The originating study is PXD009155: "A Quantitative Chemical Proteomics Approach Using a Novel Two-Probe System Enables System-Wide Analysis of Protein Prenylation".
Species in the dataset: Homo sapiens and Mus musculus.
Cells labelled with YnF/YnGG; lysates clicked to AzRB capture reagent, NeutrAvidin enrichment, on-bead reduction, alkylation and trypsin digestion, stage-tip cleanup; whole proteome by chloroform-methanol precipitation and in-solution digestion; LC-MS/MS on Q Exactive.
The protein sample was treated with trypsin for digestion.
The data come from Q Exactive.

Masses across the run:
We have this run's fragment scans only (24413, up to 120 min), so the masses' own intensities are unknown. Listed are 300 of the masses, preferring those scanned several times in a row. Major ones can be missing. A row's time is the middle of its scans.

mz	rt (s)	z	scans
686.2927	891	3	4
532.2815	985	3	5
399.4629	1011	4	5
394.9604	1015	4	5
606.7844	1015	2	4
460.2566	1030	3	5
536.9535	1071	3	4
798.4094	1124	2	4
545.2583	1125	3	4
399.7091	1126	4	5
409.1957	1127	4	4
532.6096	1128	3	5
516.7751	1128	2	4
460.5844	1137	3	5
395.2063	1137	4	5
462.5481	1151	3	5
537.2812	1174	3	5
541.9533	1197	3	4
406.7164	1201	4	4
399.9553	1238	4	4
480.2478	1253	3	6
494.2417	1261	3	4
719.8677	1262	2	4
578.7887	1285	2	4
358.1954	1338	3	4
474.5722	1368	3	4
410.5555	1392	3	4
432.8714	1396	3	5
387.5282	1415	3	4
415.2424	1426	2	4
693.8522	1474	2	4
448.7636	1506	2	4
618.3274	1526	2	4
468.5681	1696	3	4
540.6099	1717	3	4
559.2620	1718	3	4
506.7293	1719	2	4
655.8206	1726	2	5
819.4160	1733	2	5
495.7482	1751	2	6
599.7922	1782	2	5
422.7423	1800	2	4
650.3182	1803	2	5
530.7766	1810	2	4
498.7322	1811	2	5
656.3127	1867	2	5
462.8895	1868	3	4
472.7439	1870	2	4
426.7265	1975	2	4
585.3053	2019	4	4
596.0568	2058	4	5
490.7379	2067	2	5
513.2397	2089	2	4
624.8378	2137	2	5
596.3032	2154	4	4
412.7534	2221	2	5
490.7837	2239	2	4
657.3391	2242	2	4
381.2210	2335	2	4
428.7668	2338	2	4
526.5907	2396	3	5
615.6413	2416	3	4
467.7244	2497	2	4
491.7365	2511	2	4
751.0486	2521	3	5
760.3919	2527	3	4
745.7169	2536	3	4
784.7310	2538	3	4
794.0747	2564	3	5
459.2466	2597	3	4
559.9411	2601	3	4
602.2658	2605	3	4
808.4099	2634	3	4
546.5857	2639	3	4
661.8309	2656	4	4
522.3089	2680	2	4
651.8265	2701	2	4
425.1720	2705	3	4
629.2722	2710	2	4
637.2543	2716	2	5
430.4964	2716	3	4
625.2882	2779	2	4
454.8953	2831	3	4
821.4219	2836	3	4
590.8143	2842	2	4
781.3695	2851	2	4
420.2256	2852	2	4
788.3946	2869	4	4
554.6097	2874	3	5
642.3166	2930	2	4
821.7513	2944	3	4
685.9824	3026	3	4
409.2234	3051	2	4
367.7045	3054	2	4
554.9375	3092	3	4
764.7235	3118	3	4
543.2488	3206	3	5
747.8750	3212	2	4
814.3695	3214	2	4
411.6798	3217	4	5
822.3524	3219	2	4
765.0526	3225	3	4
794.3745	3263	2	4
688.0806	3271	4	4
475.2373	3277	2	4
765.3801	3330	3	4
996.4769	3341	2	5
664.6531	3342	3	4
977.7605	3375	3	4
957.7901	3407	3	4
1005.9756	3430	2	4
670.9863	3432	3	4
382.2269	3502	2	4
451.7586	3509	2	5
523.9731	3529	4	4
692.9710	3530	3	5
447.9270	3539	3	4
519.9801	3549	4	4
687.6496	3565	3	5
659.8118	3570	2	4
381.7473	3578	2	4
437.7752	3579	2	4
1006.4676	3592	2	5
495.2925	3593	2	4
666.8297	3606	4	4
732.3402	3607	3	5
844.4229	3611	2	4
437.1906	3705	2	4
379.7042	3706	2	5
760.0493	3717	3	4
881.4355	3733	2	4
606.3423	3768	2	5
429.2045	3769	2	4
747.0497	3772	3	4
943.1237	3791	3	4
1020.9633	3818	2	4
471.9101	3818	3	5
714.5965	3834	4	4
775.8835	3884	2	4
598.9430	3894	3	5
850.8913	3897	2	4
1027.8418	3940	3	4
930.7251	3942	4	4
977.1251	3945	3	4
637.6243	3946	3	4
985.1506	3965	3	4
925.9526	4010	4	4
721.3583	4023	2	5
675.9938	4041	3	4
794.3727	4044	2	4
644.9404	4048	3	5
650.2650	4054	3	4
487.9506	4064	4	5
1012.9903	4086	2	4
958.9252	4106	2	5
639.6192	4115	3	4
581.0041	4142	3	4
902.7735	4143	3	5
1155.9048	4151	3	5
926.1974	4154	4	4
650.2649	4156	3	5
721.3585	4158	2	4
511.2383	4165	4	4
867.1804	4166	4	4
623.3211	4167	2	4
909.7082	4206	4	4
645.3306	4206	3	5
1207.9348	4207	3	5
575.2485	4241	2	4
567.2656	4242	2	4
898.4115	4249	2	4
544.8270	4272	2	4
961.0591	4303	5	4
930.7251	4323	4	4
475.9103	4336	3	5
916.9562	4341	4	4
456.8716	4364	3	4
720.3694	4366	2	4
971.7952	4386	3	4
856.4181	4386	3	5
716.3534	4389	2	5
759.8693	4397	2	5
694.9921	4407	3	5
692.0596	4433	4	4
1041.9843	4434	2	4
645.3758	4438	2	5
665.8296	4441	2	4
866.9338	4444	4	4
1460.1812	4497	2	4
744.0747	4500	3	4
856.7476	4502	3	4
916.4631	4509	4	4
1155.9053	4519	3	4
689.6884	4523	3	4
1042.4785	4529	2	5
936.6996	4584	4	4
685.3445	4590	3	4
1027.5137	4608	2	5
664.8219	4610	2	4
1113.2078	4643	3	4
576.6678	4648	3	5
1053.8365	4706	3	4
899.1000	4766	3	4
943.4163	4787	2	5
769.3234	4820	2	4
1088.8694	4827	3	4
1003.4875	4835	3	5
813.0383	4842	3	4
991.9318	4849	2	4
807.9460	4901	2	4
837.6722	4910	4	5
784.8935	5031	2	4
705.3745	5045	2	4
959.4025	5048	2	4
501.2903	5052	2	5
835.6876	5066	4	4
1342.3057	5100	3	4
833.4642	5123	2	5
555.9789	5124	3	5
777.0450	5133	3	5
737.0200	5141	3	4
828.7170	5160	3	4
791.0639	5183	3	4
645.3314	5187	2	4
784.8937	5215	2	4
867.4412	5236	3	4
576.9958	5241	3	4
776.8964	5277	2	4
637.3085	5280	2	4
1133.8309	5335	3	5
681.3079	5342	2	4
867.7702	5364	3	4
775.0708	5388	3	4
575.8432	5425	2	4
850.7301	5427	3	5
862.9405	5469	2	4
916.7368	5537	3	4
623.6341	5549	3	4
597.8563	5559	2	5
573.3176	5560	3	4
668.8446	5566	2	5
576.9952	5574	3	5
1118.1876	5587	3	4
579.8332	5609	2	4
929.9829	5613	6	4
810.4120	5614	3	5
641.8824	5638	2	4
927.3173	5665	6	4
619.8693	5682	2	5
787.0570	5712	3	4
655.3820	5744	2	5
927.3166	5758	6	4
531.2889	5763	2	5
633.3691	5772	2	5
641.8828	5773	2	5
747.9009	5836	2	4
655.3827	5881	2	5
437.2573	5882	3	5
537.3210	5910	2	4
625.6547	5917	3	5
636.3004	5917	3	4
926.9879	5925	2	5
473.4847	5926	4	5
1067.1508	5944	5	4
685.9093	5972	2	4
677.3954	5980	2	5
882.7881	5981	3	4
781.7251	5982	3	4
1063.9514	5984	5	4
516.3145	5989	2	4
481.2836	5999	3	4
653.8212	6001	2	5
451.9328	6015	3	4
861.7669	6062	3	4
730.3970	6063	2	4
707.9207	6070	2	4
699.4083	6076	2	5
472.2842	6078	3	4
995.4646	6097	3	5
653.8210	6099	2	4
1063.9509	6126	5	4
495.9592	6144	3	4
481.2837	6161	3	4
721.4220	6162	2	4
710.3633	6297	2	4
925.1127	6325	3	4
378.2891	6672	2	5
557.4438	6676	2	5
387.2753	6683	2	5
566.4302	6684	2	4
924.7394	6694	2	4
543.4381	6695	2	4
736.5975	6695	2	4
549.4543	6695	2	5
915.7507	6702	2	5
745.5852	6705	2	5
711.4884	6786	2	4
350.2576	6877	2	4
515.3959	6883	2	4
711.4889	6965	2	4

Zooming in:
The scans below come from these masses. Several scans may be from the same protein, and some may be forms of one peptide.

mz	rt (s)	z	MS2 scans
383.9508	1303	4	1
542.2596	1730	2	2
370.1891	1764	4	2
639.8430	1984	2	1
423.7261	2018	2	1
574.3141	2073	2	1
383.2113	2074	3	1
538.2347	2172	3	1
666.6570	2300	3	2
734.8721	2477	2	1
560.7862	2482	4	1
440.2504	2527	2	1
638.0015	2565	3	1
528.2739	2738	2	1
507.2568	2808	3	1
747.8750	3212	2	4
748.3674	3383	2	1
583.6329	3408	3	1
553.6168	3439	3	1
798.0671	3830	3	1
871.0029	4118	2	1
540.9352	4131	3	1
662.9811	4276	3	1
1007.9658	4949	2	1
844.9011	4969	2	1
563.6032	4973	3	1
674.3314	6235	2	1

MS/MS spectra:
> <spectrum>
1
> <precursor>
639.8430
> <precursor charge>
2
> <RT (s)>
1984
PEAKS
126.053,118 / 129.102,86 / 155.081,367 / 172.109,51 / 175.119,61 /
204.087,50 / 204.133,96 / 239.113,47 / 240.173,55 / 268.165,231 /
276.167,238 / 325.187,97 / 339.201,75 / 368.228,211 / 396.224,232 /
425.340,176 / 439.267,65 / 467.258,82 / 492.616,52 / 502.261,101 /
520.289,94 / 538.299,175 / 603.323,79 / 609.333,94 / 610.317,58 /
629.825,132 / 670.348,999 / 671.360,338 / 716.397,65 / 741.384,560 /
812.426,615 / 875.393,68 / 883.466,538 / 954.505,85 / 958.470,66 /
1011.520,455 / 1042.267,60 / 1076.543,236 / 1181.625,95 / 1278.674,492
Fragment ions: 175.119: y1+ +R | 276.167: y2+ +T | 502.261: y4+ +PE | 670.348: y6+ +PA | 741.384: y7+ +A | 812.426: y8+ +A | 883.466: y9+ +A | 954.505: y10+ +A | 1011.520: y11+ +G | 1181.625: y13+ +GL | 155.081: b2+ +PG | 268.165: b3+ +L | 325.187: b4+ +G | 396.224: b5+ +A | 467.258: b6+ +A | 538.299: b7+ +A | 609.333: b8+ +A | 520.289: b7-H2O+ | 240.173: a3+ | 368.228: a5+ | 439.267: a6+ | 1278.674: precursor+
Best candidate: PGLGAAAAPAPETR
Confidence: very high, 99%
Source protein: Ras-related protein Rab-32 (RAB32, Q13637)

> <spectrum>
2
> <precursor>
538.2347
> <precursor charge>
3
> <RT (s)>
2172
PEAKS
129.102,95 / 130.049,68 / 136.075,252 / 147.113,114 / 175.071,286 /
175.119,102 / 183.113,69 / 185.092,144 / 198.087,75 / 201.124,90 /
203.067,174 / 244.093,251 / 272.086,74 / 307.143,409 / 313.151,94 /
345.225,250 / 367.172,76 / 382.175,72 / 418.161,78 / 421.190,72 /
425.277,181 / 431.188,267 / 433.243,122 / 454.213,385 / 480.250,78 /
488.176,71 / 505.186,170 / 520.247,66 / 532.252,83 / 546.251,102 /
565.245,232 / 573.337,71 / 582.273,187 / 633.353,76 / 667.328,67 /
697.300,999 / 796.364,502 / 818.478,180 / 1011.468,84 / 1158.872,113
Fragment ions: 147.113: y1+ +K | 307.143: y2+ +C[Carbamidomethyl] | 454.213: y3+ +F | 582.273: y4+ +Q | 697.300: y5+ +D | 796.364: y6+ +V | 1011.468: y8+ +SQ | 203.067: b2+ +DS | 418.161: b4+ +SQ | 505.186: b5+ +S | 129.102: y1-H2O+ | 565.245: y4-NH3+ | 546.251: y9-NH3++ | 272.086: b3-H2O+ | 175.071: a2+ | 185.092: int(SP) | 244.093: int(DQ) | 313.151: int(QSP)
Best candidate: DSSQSPSQVDQFC[Carbamidomethyl]K
Confidence: very high, 99%
Source protein: Ras-related protein Rab-32 (RAB32, Q13637)

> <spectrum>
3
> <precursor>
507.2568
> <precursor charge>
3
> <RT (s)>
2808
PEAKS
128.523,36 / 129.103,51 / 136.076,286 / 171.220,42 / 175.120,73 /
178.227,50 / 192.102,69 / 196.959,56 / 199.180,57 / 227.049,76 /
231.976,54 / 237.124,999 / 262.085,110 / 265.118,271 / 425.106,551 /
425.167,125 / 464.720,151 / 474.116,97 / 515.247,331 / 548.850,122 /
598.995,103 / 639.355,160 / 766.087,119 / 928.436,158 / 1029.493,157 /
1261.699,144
Fragment ions: 175.120: y1+ +R | 639.355: y5+ | 928.436: y7+ +C[Carbamidomethyl]E | 464.720: y7++ | 1029.493: y8+ +T | 515.247: y8++ | 265.118: b2+ +TY | 237.124: a2+ | 262.085: int(TC[Carbamidomethyl]) | 136.076: imm Y
Best candidate: TYILTC[Carbamidomethyl]EHDVLR
Confidence: high, 90%
Source protein: Neutral cholesterol ester hydrolase 1 (NCEH1, Q6PIU2)

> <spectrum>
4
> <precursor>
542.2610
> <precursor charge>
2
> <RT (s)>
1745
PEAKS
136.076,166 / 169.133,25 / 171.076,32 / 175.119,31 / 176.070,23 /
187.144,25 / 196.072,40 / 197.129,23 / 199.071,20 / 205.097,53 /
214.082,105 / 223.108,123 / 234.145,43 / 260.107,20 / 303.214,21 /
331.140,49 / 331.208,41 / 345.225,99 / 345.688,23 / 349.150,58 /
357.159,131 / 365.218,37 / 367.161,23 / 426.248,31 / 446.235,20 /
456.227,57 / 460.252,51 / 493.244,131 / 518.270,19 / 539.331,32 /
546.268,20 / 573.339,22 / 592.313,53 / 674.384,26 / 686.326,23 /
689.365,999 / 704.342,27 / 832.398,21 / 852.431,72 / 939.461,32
Fragment ions: 234.145: y2+ +SK | 493.244: y4+ +C[Carbamidomethyl]V | 592.313: y5+ +V | 689.365: y6+ +P | 852.431: y7+ +Y | 939.461: y8+ +S | 214.082: b3-H2O+ | 169.133: int(PV-CO) | 197.129: int(PV) | 260.107: int(VC[Carbamidomethyl]) | 357.159: int(PVC[Carbamidomethyl]) | 456.227: int(PVC[Carbamidomethyl]V) | 136.076: imm Y
Best candidate: GSSYPVC[Carbamidomethyl]VSK
Confidence: very high, 99%
Source protein: 2'-5'-oligoadenylate synthase 1 (OAS1, P00973)

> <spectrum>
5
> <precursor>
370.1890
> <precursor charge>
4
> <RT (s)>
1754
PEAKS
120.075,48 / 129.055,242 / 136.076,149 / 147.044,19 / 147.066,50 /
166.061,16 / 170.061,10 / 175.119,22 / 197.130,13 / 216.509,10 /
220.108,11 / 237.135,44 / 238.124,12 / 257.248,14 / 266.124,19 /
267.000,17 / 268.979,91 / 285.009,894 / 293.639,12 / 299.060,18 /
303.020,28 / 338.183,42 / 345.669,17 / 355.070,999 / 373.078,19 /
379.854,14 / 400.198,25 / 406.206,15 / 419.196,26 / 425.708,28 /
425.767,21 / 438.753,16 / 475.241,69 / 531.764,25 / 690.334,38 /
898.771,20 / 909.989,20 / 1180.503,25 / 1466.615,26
Fragment ions: 175.119: y1+ +R | 338.183: y2+ +Y | 475.241: y3+ +H | 238.124: y3++ | 690.334: y5+ +SQ | 345.669: y5++ | 400.198: b3+ +YVH | 293.639: y4-NH3++ | 136.076: imm Y
Best candidate: YVHQLFSQHYR
Confidence: high, 90%
Source protein: Ras-related protein Rab-32 (RAB32, Q13637)

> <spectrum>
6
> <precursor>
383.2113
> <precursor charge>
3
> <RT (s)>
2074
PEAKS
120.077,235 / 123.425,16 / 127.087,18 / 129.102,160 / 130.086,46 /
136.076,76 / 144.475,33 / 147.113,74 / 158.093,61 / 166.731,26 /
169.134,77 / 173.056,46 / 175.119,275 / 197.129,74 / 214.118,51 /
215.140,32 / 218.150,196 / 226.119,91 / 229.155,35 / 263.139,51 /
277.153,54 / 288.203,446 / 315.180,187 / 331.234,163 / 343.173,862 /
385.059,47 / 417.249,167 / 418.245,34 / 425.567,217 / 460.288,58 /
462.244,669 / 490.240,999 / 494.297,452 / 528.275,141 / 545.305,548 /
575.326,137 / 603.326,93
Fragment ions: 175.119: y1+ +R | 288.203: y2+ +I | 417.249: y3+ +E | 545.305: y4+ +Q | 343.173: b3+ +RGE | 490.240: b4+ +F | 603.326: b5+ +I | 158.093: y1-NH3+ | 528.275: y4-NH3+ | 315.180: a3+ | 462.244: a4+ | 575.326: a5+
Best candidate: RGEFIQEIR
Confidence: very high, 99%
Source protein: 2'-5'-oligoadenylate synthase 1 (OAS1, P00973)

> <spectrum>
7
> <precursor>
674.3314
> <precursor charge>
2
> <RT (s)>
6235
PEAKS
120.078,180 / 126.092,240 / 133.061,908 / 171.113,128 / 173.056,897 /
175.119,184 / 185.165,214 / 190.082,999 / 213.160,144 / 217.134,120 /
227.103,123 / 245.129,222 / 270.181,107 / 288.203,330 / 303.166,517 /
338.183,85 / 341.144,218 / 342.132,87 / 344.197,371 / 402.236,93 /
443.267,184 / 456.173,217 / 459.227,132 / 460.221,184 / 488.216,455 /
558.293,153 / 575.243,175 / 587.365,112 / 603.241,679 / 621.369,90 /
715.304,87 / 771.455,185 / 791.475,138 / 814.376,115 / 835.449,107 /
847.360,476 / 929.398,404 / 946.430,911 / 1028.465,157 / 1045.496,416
Fragment ions: 133.061: y1+ +N | 190.082: y2+ +G | 303.166: y3+ +L | 402.236: y4+ +V | 342.132: b3+ +DPE | 456.173: b4+ +N | 603.241: b5+ +F | 847.360: b7+ +PF | 946.430: b8+ +V | 1045.496: b9+ +V | 173.056: y2-NH3+ | 929.398: b8-NH3+ | 1028.465: b9-NH3+ | 575.243: a5+ | 171.113: int(LG) | 185.165: int(VL-CO) | 213.160: int(VL) | 217.134: int(FP-CO) | 227.103: int(PE) | 245.129: int(FP) | 270.181: int(VLG) | 341.144: int(PEN) | 344.197: int(PFV) | 443.267: int(PFVV) | 488.216: int(PENF) | 120.078: imm F
Best candidate: DPENFPFVVLGN
Confidence: very high, 99%
Source protein: Ras-related protein Rab-7a (RAB7A, P51149)

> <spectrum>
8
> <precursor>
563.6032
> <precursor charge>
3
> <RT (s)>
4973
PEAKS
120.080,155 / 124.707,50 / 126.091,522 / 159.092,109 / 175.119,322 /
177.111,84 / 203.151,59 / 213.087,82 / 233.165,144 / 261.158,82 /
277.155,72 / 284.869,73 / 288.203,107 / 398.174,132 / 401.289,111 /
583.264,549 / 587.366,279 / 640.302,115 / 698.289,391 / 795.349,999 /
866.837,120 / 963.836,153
Fragment ions: 175.119: y1+ +R | 583.264: y4+ +TC[Carbamidomethyl]F | 698.289: y5+ +D | 795.349: y6+ +P | 398.174: y6++ | 261.158: b2+ +FI | 233.165: a2+ | 213.087: int(PD) | 277.155: int(YL) | 120.080: imm F
Best candidate: FIEDYLLPDTC[Carbamidomethyl]FR
Confidence: high, 90%
Source protein: 2'-5'-oligoadenylate synthase 1 (OAS1, P00973)

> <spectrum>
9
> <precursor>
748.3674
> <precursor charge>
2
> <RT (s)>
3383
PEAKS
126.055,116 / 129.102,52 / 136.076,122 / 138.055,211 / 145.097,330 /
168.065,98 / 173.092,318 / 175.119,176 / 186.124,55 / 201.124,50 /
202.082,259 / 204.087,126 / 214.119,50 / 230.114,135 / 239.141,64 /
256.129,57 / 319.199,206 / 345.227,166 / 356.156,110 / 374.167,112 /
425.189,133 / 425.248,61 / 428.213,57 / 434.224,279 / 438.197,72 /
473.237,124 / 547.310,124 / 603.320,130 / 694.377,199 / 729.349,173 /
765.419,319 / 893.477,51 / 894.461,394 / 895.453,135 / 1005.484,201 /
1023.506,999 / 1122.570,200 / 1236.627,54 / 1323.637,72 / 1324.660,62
Fragment ions: 319.199: y3+ +TAK | 434.224: y4+ +N[Deamidated] | 547.310: y5+ +I | 694.377: y6+ +F | 765.419: y7+ +A | 894.461: y8+ +E | 1023.506: y9+ +E | 1122.570: y10+ +V | 1236.627: y11+ +N | 1323.637: y12+ +S | 173.092: b2+ +TA | 374.167: b4+ +SN | 473.237: b5+ +V | 129.102: y1-H2O+ | 201.124: y2-NH3+ | 1005.484: y9-H2O+ | 356.156: b4-H2O+ | 145.097: a2+ | 186.124: int(NV-CO) | 202.082: int(SN) | 214.119: int(NV)
Best candidate: TASNVEEAFIN[Deamidated]TAK
Confidence: very high, 99%
Source protein: Ras-related protein Rab-2A (RAB2A, P61019)

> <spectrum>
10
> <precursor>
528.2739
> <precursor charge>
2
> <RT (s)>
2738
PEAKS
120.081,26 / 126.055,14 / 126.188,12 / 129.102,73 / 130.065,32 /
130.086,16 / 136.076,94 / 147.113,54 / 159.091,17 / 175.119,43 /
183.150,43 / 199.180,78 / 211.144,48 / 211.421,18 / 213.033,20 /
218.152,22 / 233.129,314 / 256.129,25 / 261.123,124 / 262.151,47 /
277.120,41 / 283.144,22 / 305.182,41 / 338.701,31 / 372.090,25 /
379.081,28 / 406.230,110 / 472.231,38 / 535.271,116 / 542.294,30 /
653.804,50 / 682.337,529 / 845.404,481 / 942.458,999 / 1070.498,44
Fragment ions: 147.113: y1+ +K | 218.152: y2+ +A | 305.182: y3+ +S | 406.230: y4+ +T | 535.271: y5+ +E | 682.337: y6+ +F | 845.404: y7+ +Y | 942.458: y8+ +P | 211.144: b2+ +IP | 129.102: y1-H2O+ | 130.086: y1-NH3+ | 183.150: a2+ | 233.129: int(PY-CO) | 261.123: int(PY) | 277.120: int(FE) | 120.081: imm F | 136.076: imm Y
Best candidate: IPYFETSAK
Confidence: very high, 99%
Source protein: Ras-related protein Rab-7a (RAB7A, P51149)

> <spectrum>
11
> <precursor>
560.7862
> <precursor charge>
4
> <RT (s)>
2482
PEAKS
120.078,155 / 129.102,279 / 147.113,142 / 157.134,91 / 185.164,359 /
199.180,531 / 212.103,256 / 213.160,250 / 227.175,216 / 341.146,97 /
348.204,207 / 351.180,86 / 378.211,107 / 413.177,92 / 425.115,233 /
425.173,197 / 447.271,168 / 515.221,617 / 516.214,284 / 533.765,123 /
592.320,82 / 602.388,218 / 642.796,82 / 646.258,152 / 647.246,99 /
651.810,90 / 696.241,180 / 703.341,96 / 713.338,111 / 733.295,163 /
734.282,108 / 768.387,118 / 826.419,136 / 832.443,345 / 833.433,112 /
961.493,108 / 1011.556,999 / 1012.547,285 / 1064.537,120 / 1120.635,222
Fragment ions: 147.113: y1+ +K | 602.388: y5+ | 832.443: y7+ +N[Deamidated]D | 961.493: y8+ +E | 227.175: b2+ +IL | 129.102: y1-H2O+ | 642.796: y11-NH3++ | 199.180: a2+ | 341.146: int(PNE) | 351.180: int(VNH) | 120.078: imm F
Best candidate: ILVNHQSFPNEEN[Deamidated]DVDKIK
Confidence: high, 85%
Source protein: Ras-related protein Rab-32 (RAB32, Q13637)

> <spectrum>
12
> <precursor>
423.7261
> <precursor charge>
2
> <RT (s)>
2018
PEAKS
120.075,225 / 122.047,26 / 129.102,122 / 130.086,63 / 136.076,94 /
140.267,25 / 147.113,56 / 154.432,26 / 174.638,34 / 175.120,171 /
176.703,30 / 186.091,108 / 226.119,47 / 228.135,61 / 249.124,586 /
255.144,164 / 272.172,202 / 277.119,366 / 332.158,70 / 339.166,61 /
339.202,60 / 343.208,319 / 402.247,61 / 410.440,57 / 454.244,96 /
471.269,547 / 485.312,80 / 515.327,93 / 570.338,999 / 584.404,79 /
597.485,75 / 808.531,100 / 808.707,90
Fragment ions: 175.120: y1+ +R | 272.172: y2+ +P | 343.208: y3+ +A | 471.269: y4+ +Q | 570.338: y5+ +V | 277.119: b2+ +FE | 255.144: y2-NH3+ | 454.244: y4-NH3+ | 249.124: a2+ | 228.135: int(VQ)
Best candidate: FEVQAPR
Confidence: very high, 99%
Source protein: 2'-5'-oligoadenylate synthase 1 (OAS1, P00973)

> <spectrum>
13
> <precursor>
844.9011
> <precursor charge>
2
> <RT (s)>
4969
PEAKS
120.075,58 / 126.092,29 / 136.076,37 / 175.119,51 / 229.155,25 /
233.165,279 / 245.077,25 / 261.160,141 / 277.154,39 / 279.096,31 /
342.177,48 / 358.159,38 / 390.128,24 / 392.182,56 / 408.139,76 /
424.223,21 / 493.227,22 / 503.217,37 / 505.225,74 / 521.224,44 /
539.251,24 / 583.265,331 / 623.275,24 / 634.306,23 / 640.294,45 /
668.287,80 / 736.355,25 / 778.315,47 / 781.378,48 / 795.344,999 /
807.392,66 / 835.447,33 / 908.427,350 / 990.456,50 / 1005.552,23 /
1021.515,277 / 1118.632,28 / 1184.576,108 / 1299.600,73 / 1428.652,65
Same neutral mass as scan 8, at another charge and at about the same time. Recurring here: that scan's b2+, y1+, y4+ and y6+.
Fragment ions: 175.119: y1+ +R | 583.265: y4+ +TC[Carbamidomethyl]F | 795.344: y6+ +PD | 908.427: y7+ +L | 1021.515: y8+ +L | 1184.576: y9+ +Y | 1299.600: y10+ +D | 1428.652: y11+ +E | 261.160: b2+ +FI | 505.225: b4+ +ED | 668.287: b5+ +Y | 781.378: b6+ +L | 778.315: y6-NH3+ | 233.165: a2+ | 640.294: a5+ | 245.077: int(ED) | 277.154: int(YL) | 279.096: int(DY) | 358.159: int(IED) | 390.128: int(EDY-H2O) | 392.182: int(DYL) | 408.139: int(EDY) | 521.224: int(IEDY) | 136.076: imm Y
Best candidate: FIEDYLLPDTC[Carbamidomethyl]FR
Confidence: very high, 99%
Source protein: 2'-5'-oligoadenylate synthase 1 (OAS1, P00973)

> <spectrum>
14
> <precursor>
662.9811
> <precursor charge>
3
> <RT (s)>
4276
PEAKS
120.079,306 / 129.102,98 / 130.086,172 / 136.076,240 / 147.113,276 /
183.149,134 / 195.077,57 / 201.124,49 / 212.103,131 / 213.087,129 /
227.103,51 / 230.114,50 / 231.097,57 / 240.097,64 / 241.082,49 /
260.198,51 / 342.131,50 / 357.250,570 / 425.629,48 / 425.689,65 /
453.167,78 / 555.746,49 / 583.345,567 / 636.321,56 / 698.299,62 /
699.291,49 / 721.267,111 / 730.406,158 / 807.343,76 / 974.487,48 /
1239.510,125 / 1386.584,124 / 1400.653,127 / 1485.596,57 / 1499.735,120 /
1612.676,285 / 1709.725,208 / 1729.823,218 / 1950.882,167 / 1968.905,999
Fragment ions: 147.113: y1+ +K | 260.198: y2+ +I | 357.250: y3+ +P | 583.345: y5+ +PE | 730.406: y6+ +F | 636.321: y10++ | 1400.653: y11+ +E | 1499.735: y12+ +V | 1729.823: y14+ +TE | 129.102: y1-H2O+ | 130.086: y1-NH3+ | 240.097: b2-H2O+ | 241.082: b2-NH3+ | 342.131: b3-NH3+ | 698.299: b6-H2O+ | 699.291: b6-NH3+ | 1239.510: b10-H2O+ | 1386.584: b11-H2O+ | 1612.676: b13-H2O+ | 1709.725: b14-H2O+ | 230.114: a2+ | 213.087: int(ET-H2O) | 227.103: int(PE) | 231.097: int(ET) | 120.079: imm F | 136.076: imm Y
Best candidate: QETEVELYNEFPEPIK plus a sodium ion in place of a proton (+21.982 Da), site not determined
Confidence: high, 90%
Source protein: Ras-related protein Rab-7a (RAB7A, P51149)

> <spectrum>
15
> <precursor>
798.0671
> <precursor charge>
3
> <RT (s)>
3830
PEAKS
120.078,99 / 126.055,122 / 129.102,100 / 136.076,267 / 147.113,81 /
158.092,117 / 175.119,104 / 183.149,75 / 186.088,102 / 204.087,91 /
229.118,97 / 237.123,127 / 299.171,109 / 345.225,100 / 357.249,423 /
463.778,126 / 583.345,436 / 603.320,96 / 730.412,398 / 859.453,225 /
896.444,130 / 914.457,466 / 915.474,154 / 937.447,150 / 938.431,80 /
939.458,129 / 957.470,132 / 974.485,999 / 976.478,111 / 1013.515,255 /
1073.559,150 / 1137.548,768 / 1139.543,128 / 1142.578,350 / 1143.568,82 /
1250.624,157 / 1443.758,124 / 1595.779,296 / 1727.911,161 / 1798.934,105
Relative to scan 14, this peptide measures about 405.26 Da heavier. Recurring here: scan 14's y1+, y3+, y5+ and y6+.
Fragment ions: 147.113: y1+ +K | 357.249: y3+ +PI | 583.345: y5+ +PE | 730.412: y6+ +F | 859.453: y7+ +E | 974.485: y8+ +N[Deamidated] | 1137.548: y9+ +Y | 1250.624: y10+ +L | 186.088: b2+ +NA | 299.171: b3+ +L | 914.457: b8+ | 1013.515: b9+ +V | 1142.578: b10+ +E | 129.102: y1-H2O+ | 896.444: b8-H2O+ | 158.092: a2+ | 229.118: int(EV) | 120.078: imm F | 136.076: imm Y
Best candidate: NALKQETEVELYN[Deamidated]EFPEPIK
Confidence: very high, 99%
Source protein: Ras-related protein Rab-7a (RAB7A, P51149)

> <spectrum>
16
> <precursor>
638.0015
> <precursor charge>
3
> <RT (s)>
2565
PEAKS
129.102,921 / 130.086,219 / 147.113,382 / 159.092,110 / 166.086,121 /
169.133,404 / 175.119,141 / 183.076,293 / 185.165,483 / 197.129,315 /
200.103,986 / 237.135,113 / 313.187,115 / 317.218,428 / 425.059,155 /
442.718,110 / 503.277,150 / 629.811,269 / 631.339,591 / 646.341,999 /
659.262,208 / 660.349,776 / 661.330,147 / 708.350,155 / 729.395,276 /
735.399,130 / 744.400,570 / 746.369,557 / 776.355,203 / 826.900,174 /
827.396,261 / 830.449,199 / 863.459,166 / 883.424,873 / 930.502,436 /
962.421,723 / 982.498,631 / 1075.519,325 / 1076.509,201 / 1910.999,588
Fragment ions: 147.113: y1+ +K | 317.218: y3+ +GI | 503.277: y5+ +AN[Deamidated] | 746.369: y7+ +NE | 883.424: y8+ +H | 982.498: y9+ +V | 930.502: b8+ | 826.900: b15++ | 129.102: y1-H2O+ | 130.086: y1-NH3+ | 827.396: y15-NH3++
Best candidate: KIQQGLFDVHNEAN[Deamidated]GIK
Confidence: moderate, 70%
Competing matches: KIQQGLFDVHN[Deamidated]EANGIK [very low, 15%]
Source protein: Ras-related protein Rab-2B (RAB2B, Q8WUD1)

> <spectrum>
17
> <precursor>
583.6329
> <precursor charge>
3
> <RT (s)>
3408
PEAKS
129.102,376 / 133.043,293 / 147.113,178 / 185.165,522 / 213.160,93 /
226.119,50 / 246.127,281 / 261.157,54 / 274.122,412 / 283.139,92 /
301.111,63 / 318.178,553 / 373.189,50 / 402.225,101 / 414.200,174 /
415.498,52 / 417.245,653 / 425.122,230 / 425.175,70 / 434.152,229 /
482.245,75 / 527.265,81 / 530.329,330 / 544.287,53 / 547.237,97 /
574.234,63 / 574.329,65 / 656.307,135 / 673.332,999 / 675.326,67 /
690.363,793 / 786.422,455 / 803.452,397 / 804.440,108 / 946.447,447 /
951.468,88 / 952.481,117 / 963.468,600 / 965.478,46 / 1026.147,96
Fragment ions: 147.113: y1+ +K | 261.157: y2+ +N | 318.178: y3+ +G | 417.245: y4+ +V | 530.329: y5+ +I | 690.363: y6+ +C[Carbamidomethyl] | 803.452: y7+ +L | 402.225: y7++ | 963.468: y8+ +C[Carbamidomethyl] | 482.245: y8++ | 544.287: b5+ | 673.332: b6+ +E | 786.422: b7+ +I | 946.447: b8+ +C[Carbamidomethyl] | 129.102: y1-H2O+ | 527.265: b5-NH3+ | 656.307: b6-NH3+ | 185.165: int(IV-CO) | 213.160: int(IV) | 246.127: int(IC[Carbamidomethyl]-CO) | 274.122: int(IC[Carbamidomethyl]) | 373.189: int(C[Carbamidomethyl]IV) | 414.200: int(LGNE) | 434.152: int(C[Carbamidomethyl]LC[Carbamidomethyl]) | 547.237: int(IC[Carbamidomethyl]LC[Carbamidomethyl]) | 133.043: imm C(cam)
Best candidate: KMLGNEIC[Carbamidomethyl]LC[Carbamidomethyl]IVGNK
Confidence: very high, 99%
Source protein: Ras-related protein Rab-21 (RAB21, Q9UL25)

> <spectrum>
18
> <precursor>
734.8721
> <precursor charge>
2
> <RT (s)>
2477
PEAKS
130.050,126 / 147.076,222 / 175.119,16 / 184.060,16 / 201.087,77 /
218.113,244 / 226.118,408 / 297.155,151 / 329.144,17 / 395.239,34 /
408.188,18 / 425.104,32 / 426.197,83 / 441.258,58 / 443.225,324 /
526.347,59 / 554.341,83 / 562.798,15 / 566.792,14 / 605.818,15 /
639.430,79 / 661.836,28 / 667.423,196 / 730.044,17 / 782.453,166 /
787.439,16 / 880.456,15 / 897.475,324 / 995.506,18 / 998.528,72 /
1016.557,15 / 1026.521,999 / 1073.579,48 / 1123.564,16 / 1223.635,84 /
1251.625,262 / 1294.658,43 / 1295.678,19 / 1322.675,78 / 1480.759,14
Fragment ions: 147.076: y1+ +Q | 218.113: y2+ +A | 443.225: y4+ +PQ | 441.258: b4+ | 554.341: b5+ +I | 667.423: b6+ +I | 782.453: b7+ +D | 897.475: b8+ +D | 1026.521: b9+ +E | 1123.564: b10+ +P | 1251.625: b11+ +Q | 1322.675: b12+ +A | 661.836: b12++ | 130.050: y1-NH3+ | 201.087: y2-NH3+ | 329.144: y3-NH3+ | 426.197: y4-NH3+ | 880.456: b8-NH3+ | 526.347: a5+ | 639.430: a6+ | 998.528: a9+ | 1223.635: a11+ | 226.118: int(PQ) | 297.155: int(PQA)
Best candidate: RGVQIIDDEPQAQ
Confidence: very high, 99%
Source protein: Ras-related protein Rab-21 (RAB21, Q9UL25)

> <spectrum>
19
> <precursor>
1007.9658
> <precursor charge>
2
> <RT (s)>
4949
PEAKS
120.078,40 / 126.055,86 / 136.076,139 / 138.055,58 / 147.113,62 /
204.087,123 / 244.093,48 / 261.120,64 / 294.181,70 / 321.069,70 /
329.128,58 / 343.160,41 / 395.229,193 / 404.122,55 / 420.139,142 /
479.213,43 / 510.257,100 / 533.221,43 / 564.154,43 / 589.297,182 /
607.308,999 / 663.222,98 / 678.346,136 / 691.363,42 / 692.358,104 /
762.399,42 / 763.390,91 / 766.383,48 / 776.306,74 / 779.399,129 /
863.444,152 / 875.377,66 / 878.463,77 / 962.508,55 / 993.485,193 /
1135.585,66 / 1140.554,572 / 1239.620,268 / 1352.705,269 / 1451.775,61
Fragment ions: 147.113: y1+ +K | 294.181: y2+ +F | 395.229: y3+ +T | 510.257: y4+ +N[Deamidated] | 607.308: y5+ +P | 678.346: y6+ +A | 779.399: y7+ +T | 878.463: y8+ +V | 993.485: y9+ +D | 1140.554: y10+ +F | 1239.620: y11+ +V | 1352.705: y12+ +L | 1451.775: y13+ +V | 244.093: b3+ +GAD | 404.122: b4+ +C[Carbamidomethyl] | 564.154: b5+ +C[Carbamidomethyl] | 663.222: b6+ +V | 776.306: b7+ +L | 875.377: b8+ +V | 589.297: y5-H2O+ | 321.069: int(C[Carbamidomethyl]C[Carbamidomethyl]) | 420.139: int(C[Carbamidomethyl]C[Carbamidomethyl]V) | 533.221: int(C[Carbamidomethyl]C[Carbamidomethyl]VL)
Best candidate: GADC[Carbamidomethyl]C[Carbamidomethyl]VLVFDVTAPN[Deamidated]TFK
Confidence: very high, 99%
Source protein: Ras-related protein Rab-7a (RAB7A, P51149)

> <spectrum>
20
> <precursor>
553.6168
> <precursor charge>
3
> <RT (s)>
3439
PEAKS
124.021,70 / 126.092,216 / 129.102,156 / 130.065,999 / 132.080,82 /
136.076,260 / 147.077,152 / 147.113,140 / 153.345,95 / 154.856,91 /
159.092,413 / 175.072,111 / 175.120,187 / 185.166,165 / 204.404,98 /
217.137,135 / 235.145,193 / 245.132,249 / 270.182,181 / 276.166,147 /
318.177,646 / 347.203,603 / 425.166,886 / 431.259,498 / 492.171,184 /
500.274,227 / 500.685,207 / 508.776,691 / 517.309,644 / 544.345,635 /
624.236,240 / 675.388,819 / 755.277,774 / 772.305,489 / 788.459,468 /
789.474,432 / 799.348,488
Fragment ions: 147.113: y1+ +K | 318.177: y3+ +GN | 431.259: y4+ +I | 544.345: y5+ +L | 675.388: y6+ +M | 772.305: b7+ | 129.102: y1-H2O+ | 624.236: b6-NH3+ | 755.277: b7-NH3+
Best candidate: QHSSSNMVIMLIGNK
Confidence: very high, 99%
Source protein: Ras-related protein Rab-2B (RAB2B, Q8WUD1)

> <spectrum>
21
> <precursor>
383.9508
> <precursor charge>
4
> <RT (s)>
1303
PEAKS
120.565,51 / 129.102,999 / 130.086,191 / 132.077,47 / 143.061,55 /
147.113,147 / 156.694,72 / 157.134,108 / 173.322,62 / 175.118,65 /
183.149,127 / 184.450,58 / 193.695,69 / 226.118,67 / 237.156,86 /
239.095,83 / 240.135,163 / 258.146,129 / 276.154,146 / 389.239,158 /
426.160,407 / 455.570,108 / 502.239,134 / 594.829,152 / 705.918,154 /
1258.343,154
Fragment ions: 147.113: y1+ +K | 276.154: y2+ +E | 389.239: y3+ +L | 258.146: b2+ +KE | 129.102: y1-H2O+ | 130.086: y1-NH3+ | 240.135: b2-H2O+
Best candidate: KEETLREEELEK
Confidence: high, 90%
Source protein: Small ribosomal subunit protein mS25 (Mrps25, Q9D125, Mus musculus)

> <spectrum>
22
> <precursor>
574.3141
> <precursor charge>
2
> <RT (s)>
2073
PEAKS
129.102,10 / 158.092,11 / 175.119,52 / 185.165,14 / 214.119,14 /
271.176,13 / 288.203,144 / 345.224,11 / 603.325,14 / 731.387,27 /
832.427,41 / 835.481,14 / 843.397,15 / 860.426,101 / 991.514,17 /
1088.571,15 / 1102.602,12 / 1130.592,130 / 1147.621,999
The same neutral mass as scan 6, in a different charge state and at about the same time. The peaks in common include that scan's b5+, y1+ and y2+.
Fragment ions: 175.119: y1+ +R | 288.203: y2+ +I | 991.514: y8+ | 603.325: b5+ | 731.387: b6+ +Q | 860.426: b7+ +E | 158.092: y1-NH3+ | 271.176: y2-NH3+ | 843.397: b7-NH3+ | 832.427: a7+ | 1147.621: precursor+
Best candidate: RGEFIQEIR
Confidence: very high, 99%
Source protein: 2'-5'-oligoadenylate synthase 1 (OAS1, P00973)

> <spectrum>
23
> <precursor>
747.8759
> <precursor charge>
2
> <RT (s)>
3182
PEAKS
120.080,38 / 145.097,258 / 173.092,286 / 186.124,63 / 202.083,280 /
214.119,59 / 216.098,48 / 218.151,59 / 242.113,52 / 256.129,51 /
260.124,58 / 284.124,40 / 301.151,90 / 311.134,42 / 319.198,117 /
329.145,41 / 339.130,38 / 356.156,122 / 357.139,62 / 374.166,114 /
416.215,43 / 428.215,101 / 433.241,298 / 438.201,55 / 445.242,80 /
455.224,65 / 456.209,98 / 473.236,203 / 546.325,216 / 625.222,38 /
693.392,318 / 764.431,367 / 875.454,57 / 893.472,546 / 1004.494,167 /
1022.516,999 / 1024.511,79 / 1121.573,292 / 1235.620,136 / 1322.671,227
Against scan 9, the neutral mass is about 0.98 Da lighter. Shared peaks include scan 9's b2+, b4+, b5+ and y3+. Moved by the same mass: scan 9's y4+ to 433.241, y5+ to 546.325, y6+ to 693.392, y7+ to 764.431, y8+ to 893.472.
Fragment ions: 218.151: y2+ +AK | 319.198: y3+ +T | 433.241: y4+ +N | 546.325: y5+ +I | 693.392: y6+ +F | 764.431: y7+ +A | 893.472: y8+ +E | 1022.516: y9+ +E | 1121.573: y10+ +V | 1235.620: y11+ +N | 1322.671: y12+ +S | 173.092: b2+ +TA | 260.124: b3+ +S | 374.166: b4+ +N | 473.236: b5+ +V | 416.215: y4-NH3+ | 875.454: y8-H2O+ | 1004.494: y9-H2O+ | 242.113: b3-H2O+ | 356.156: b4-H2O+ | 357.139: b4-NH3+ | 455.224: b5-H2O+ | 456.209: b5-NH3+ | 145.097: a2+ | 445.242: a5+ | 186.124: int(NV-CO) | 202.083: int(SN) | 214.119: int(NV) | 216.098: int(NT) | 301.151: int(SNV) | 120.080: imm F
Best candidate: TASNVEEAFINTAK
Confidence: very high, 99%
Source protein: Ras-related protein Rab-2A (RAB2A, P61019)

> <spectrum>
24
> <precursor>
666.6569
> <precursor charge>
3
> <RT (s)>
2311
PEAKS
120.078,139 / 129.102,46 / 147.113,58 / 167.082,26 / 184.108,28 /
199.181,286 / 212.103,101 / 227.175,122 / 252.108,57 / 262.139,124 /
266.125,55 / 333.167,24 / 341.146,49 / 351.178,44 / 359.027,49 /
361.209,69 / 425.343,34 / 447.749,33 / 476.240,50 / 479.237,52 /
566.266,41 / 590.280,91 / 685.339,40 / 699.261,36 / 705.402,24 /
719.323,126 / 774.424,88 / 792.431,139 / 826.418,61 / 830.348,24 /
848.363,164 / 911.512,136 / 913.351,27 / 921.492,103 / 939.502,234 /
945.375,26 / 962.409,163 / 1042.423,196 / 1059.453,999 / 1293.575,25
Compared with scan 11, the neutral mass is about 242.17 Da lighter. The peaks in common include that scan's b2+ and y1+. Shifted by that mass: scan 11's y7+ to 590.280 (y5+ here), y8+ to 719.323 (y6+ here).
Fragment ions: 147.113: y1+ +K | 262.139: y2+ +D | 361.209: y3+ +V | 476.240: y4+ +D | 590.280: y5+ +N | 719.323: y6+ +E | 848.363: y7+ +E | 962.409: y8+ +N | 1059.453: y9+ +P | 1293.575: y11+ +SF | 227.175: b2+ +IL | 705.402: b6+ | 792.431: b7+ +S | 939.502: b8+ +F | 129.102: y1-H2O+ | 830.348: y7-H2O+ | 945.375: y8-NH3+ | 1042.423: y9-NH3+ | 774.424: b7-H2O+ | 921.492: b8-H2O+ | 199.181: a2+ | 911.512: a8+ | 184.108: int(PN-CO) | 212.103: int(PN) | 252.108: int(NH) | 266.125: int(HQ) | 341.146: int(PNE) | 351.178: int(VNH) | 479.237: int(VNHQ) | 699.261: int(PNEEND) | 120.078: imm F
Best candidate: ILVNHQSFPNEENDVDK
Confidence: very high, 99%
Source protein: Ras-related protein Rab-32 (RAB32, Q13637)

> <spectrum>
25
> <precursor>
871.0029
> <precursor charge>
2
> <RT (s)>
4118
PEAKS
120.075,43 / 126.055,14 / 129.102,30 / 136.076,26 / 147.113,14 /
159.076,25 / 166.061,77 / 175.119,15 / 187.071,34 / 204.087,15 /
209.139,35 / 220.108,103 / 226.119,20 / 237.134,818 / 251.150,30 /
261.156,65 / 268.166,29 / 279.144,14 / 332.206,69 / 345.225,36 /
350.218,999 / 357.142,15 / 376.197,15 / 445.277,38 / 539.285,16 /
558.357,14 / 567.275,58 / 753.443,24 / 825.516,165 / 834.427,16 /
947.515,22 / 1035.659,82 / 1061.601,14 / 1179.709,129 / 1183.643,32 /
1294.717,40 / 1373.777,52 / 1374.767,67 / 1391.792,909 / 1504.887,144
Fragment ions: 147.113: y1+ +K | 261.156: y2+ +N | 445.277: y4+ +LA | 558.357: y5+ +L | 825.516: y8+ +PAV | 1035.659: y10+ +PI | 1179.709: y12+ +GS | 1294.717: y13+ +N[Deamidated] | 1391.792: y14+ +P | 1504.887: y15+ +L | 237.134: b2+ +VH | 350.218: b3+ +L | 1183.643: b12+ | 129.102: y1-H2O+ | 1373.777: y14-H2O+ | 1374.767: y14-NH3+ | 332.206: b3-H2O+ | 209.139: a2+ | 251.150: int(HL) | 268.166: int(PAV) | 357.142: int(PN[Deamidated]GS) | 567.275: int(PN[Deamidated]GSPI)
Best candidate: VHLPN[Deamidated]GSPIPAVLLANK
Confidence: very high, 99%
Source protein: Ras-related protein Rab-32 (RAB32, Q13637)

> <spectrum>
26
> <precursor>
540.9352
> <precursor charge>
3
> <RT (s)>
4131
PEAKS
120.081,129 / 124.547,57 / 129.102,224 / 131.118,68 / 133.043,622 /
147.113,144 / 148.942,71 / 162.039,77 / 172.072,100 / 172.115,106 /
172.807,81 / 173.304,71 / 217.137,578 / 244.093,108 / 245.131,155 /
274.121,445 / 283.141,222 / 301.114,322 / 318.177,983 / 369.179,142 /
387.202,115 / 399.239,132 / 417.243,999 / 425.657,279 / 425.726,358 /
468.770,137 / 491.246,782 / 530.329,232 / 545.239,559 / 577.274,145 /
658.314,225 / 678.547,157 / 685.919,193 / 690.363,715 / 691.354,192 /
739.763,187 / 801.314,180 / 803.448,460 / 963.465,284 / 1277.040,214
Against scan 17, this peptide measures about 128.09 Da lighter. The peaks in common include scan 17's y1+, y3+, y4+, y5+, y6+, y7+ and y8+. Moved by the same mass: scan 17's b6+ to 545.239 (b5+ here), b7+ to 658.314 (b6+ here).
Fragment ions: 147.113: y1+ +K | 318.177: y3+ +GN | 417.243: y4+ +V | 530.329: y5+ +I | 690.363: y6+ +C[Carbamidomethyl] | 803.448: y7+ +L | 963.465: y8+ +C[Carbamidomethyl] | 245.131: b2+ +ML | 545.239: b5+ +GNE | 658.314: b6+ +I | 129.102: y1-H2O+ | 801.314: b7-NH3+ | 217.137: a2+ | 172.072: int(GN) | 244.093: int(NE) | 274.121: int(IC[Carbamidomethyl]) | 301.114: int(GNE) | 387.202: int(IC[Carbamidomethyl]L) | 133.043: imm C(cam)
Best candidate: MLGNEIC[Carbamidomethyl]LC[Carbamidomethyl]IVGNK
Confidence: very high, 99%
Source protein: Ras-related protein Rab-21 (RAB21, Q9UL25)

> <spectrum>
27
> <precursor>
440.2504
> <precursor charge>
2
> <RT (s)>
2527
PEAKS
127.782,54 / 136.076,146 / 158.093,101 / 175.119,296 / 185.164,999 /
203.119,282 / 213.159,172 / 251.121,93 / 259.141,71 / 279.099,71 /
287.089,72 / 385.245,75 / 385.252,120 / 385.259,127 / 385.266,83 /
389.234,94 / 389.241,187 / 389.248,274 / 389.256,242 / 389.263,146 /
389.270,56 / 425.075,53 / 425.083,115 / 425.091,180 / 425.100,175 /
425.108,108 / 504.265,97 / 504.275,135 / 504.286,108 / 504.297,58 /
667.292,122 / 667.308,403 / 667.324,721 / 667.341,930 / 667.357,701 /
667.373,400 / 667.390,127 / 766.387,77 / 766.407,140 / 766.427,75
Fragment ions: 175.119: y1+ +R | 389.248: y3+ +IT | 504.275: y4+ +D | 667.341: y5+ +Y | 766.407: y6+ +V | 213.159: b2+ +LV | 158.093: y1-NH3+ | 259.141: y2-NH3+ | 185.164: a2+ | 136.076: imm Y
Best candidate: LVYDITR
Confidence: very high, 99%
Source protein: Ras-related protein Rab-2A (RAB2A, P61019) (or a close relative)

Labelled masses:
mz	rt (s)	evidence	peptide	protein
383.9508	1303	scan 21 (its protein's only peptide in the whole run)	KEETLREEELEK	Mrps25 (rests on one peptide)
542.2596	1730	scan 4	GSSYPVC[Carbamidomethyl]VSK	OAS1
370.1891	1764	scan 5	YVHQLFSQHYR	RAB32
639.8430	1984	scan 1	PGLGAAAAPAPETR	RAB32
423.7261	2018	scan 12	FEVQAPR	OAS1
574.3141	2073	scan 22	RGEFIQEIR	OAS1
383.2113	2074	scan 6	RGEFIQEIR	OAS1
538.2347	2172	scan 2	DSSQSPSQVDQFC[Carbamidomethyl]K	RAB32
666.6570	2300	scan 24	ILVNHQSFPNEENDVDK	RAB32
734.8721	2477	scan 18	RGVQIIDDEPQAQ	RAB21
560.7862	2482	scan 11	ILVNHQSFPNEEN[Deamidated]DVDKIK	RAB32
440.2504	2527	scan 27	LVYDITR	RAB2A (or a close relative)
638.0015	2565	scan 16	KIQQGLFDVHNEAN[Deamidated]GIK (site uncertain)	RAB2B
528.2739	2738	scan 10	IPYFETSAK	RAB7A
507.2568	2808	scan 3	TYILTC[Carbamidomethyl]EHDVLR	NCEH1
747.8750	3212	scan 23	TASNVEEAFINTAK	RAB2A
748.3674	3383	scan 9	TASNVEEAFIN[Deamidated]TAK	RAB2A
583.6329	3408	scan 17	KMLGNEIC[Carbamidomethyl]LC[Carbamidomethyl]IVGNK	RAB21
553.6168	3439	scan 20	QHSSSNMVIMLIGNK	RAB2B
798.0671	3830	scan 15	NALKQETEVELYN[Deamidated]EFPEPIK	RAB7A
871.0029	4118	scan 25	VHLPN[Deamidated]GSPIPAVLLANK	RAB32
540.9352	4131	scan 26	MLGNEIC[Carbamidomethyl]LC[Carbamidomethyl]IVGNK	RAB21
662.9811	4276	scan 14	QETEVELYNEFPEPIK and a sodium ion in place of a proton (+21.982 Da), position not fixed by the fragments	RAB7A
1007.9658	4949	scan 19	GADC[Carbamidomethyl]C[Carbamidomethyl]VLVFDVTAPN[Deamidated]TFK	RAB7A
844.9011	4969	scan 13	FIEDYLLPDTC[Carbamidomethyl]FR	OAS1
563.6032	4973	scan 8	FIEDYLLPDTC[Carbamidomethyl]FR	OAS1
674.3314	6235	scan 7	DPENFPFVVLGN	RAB7A

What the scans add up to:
- Scans 1, 2, 5, 11, 24 and 25: 6 peptides of Ras-related protein Rab-32 (RAB32, Q13637). These scans cover residues 9-22, 45-55, 128-144, 150-163 and 192-210 of its 225 residues.
- Scans 4, 6, 8, 12, 13 and 22: 4 peptides of 2'-5'-oligoadenylate synthase 1 (OAS1, P00973). These scans cover residues 15-27, 48-57, 95-103 and 119-125 of its 400 residues.
- Scans 7, 10, 14, 15 and 19: 5 peptides of Ras-related protein Rab-7a (RAB7A, P51149). These scans cover residues 80-97, 114-125, 149-157 and 172-191 of its 207 residues.
- Scans 9, 23 and 27: 2 peptides of Ras-related protein Rab-2A (RAB2A, P61019). These scans cover residues 84-90 and 152-165 of its 212 residues. 1 of the peptides could also come from a close relative.
- Scans 16 and 20: 2 peptides of Ras-related protein Rab-2B (RAB2B, Q8WUD1). These scans cover residues 106-120 and 170-186 of its 216 residues.
- Scans 17, 18 and 26: 3 peptides of Ras-related protein Rab-21 (RAB21, Q9UL25). These scans cover residues 119-133 and 203-215 of its 225 residues.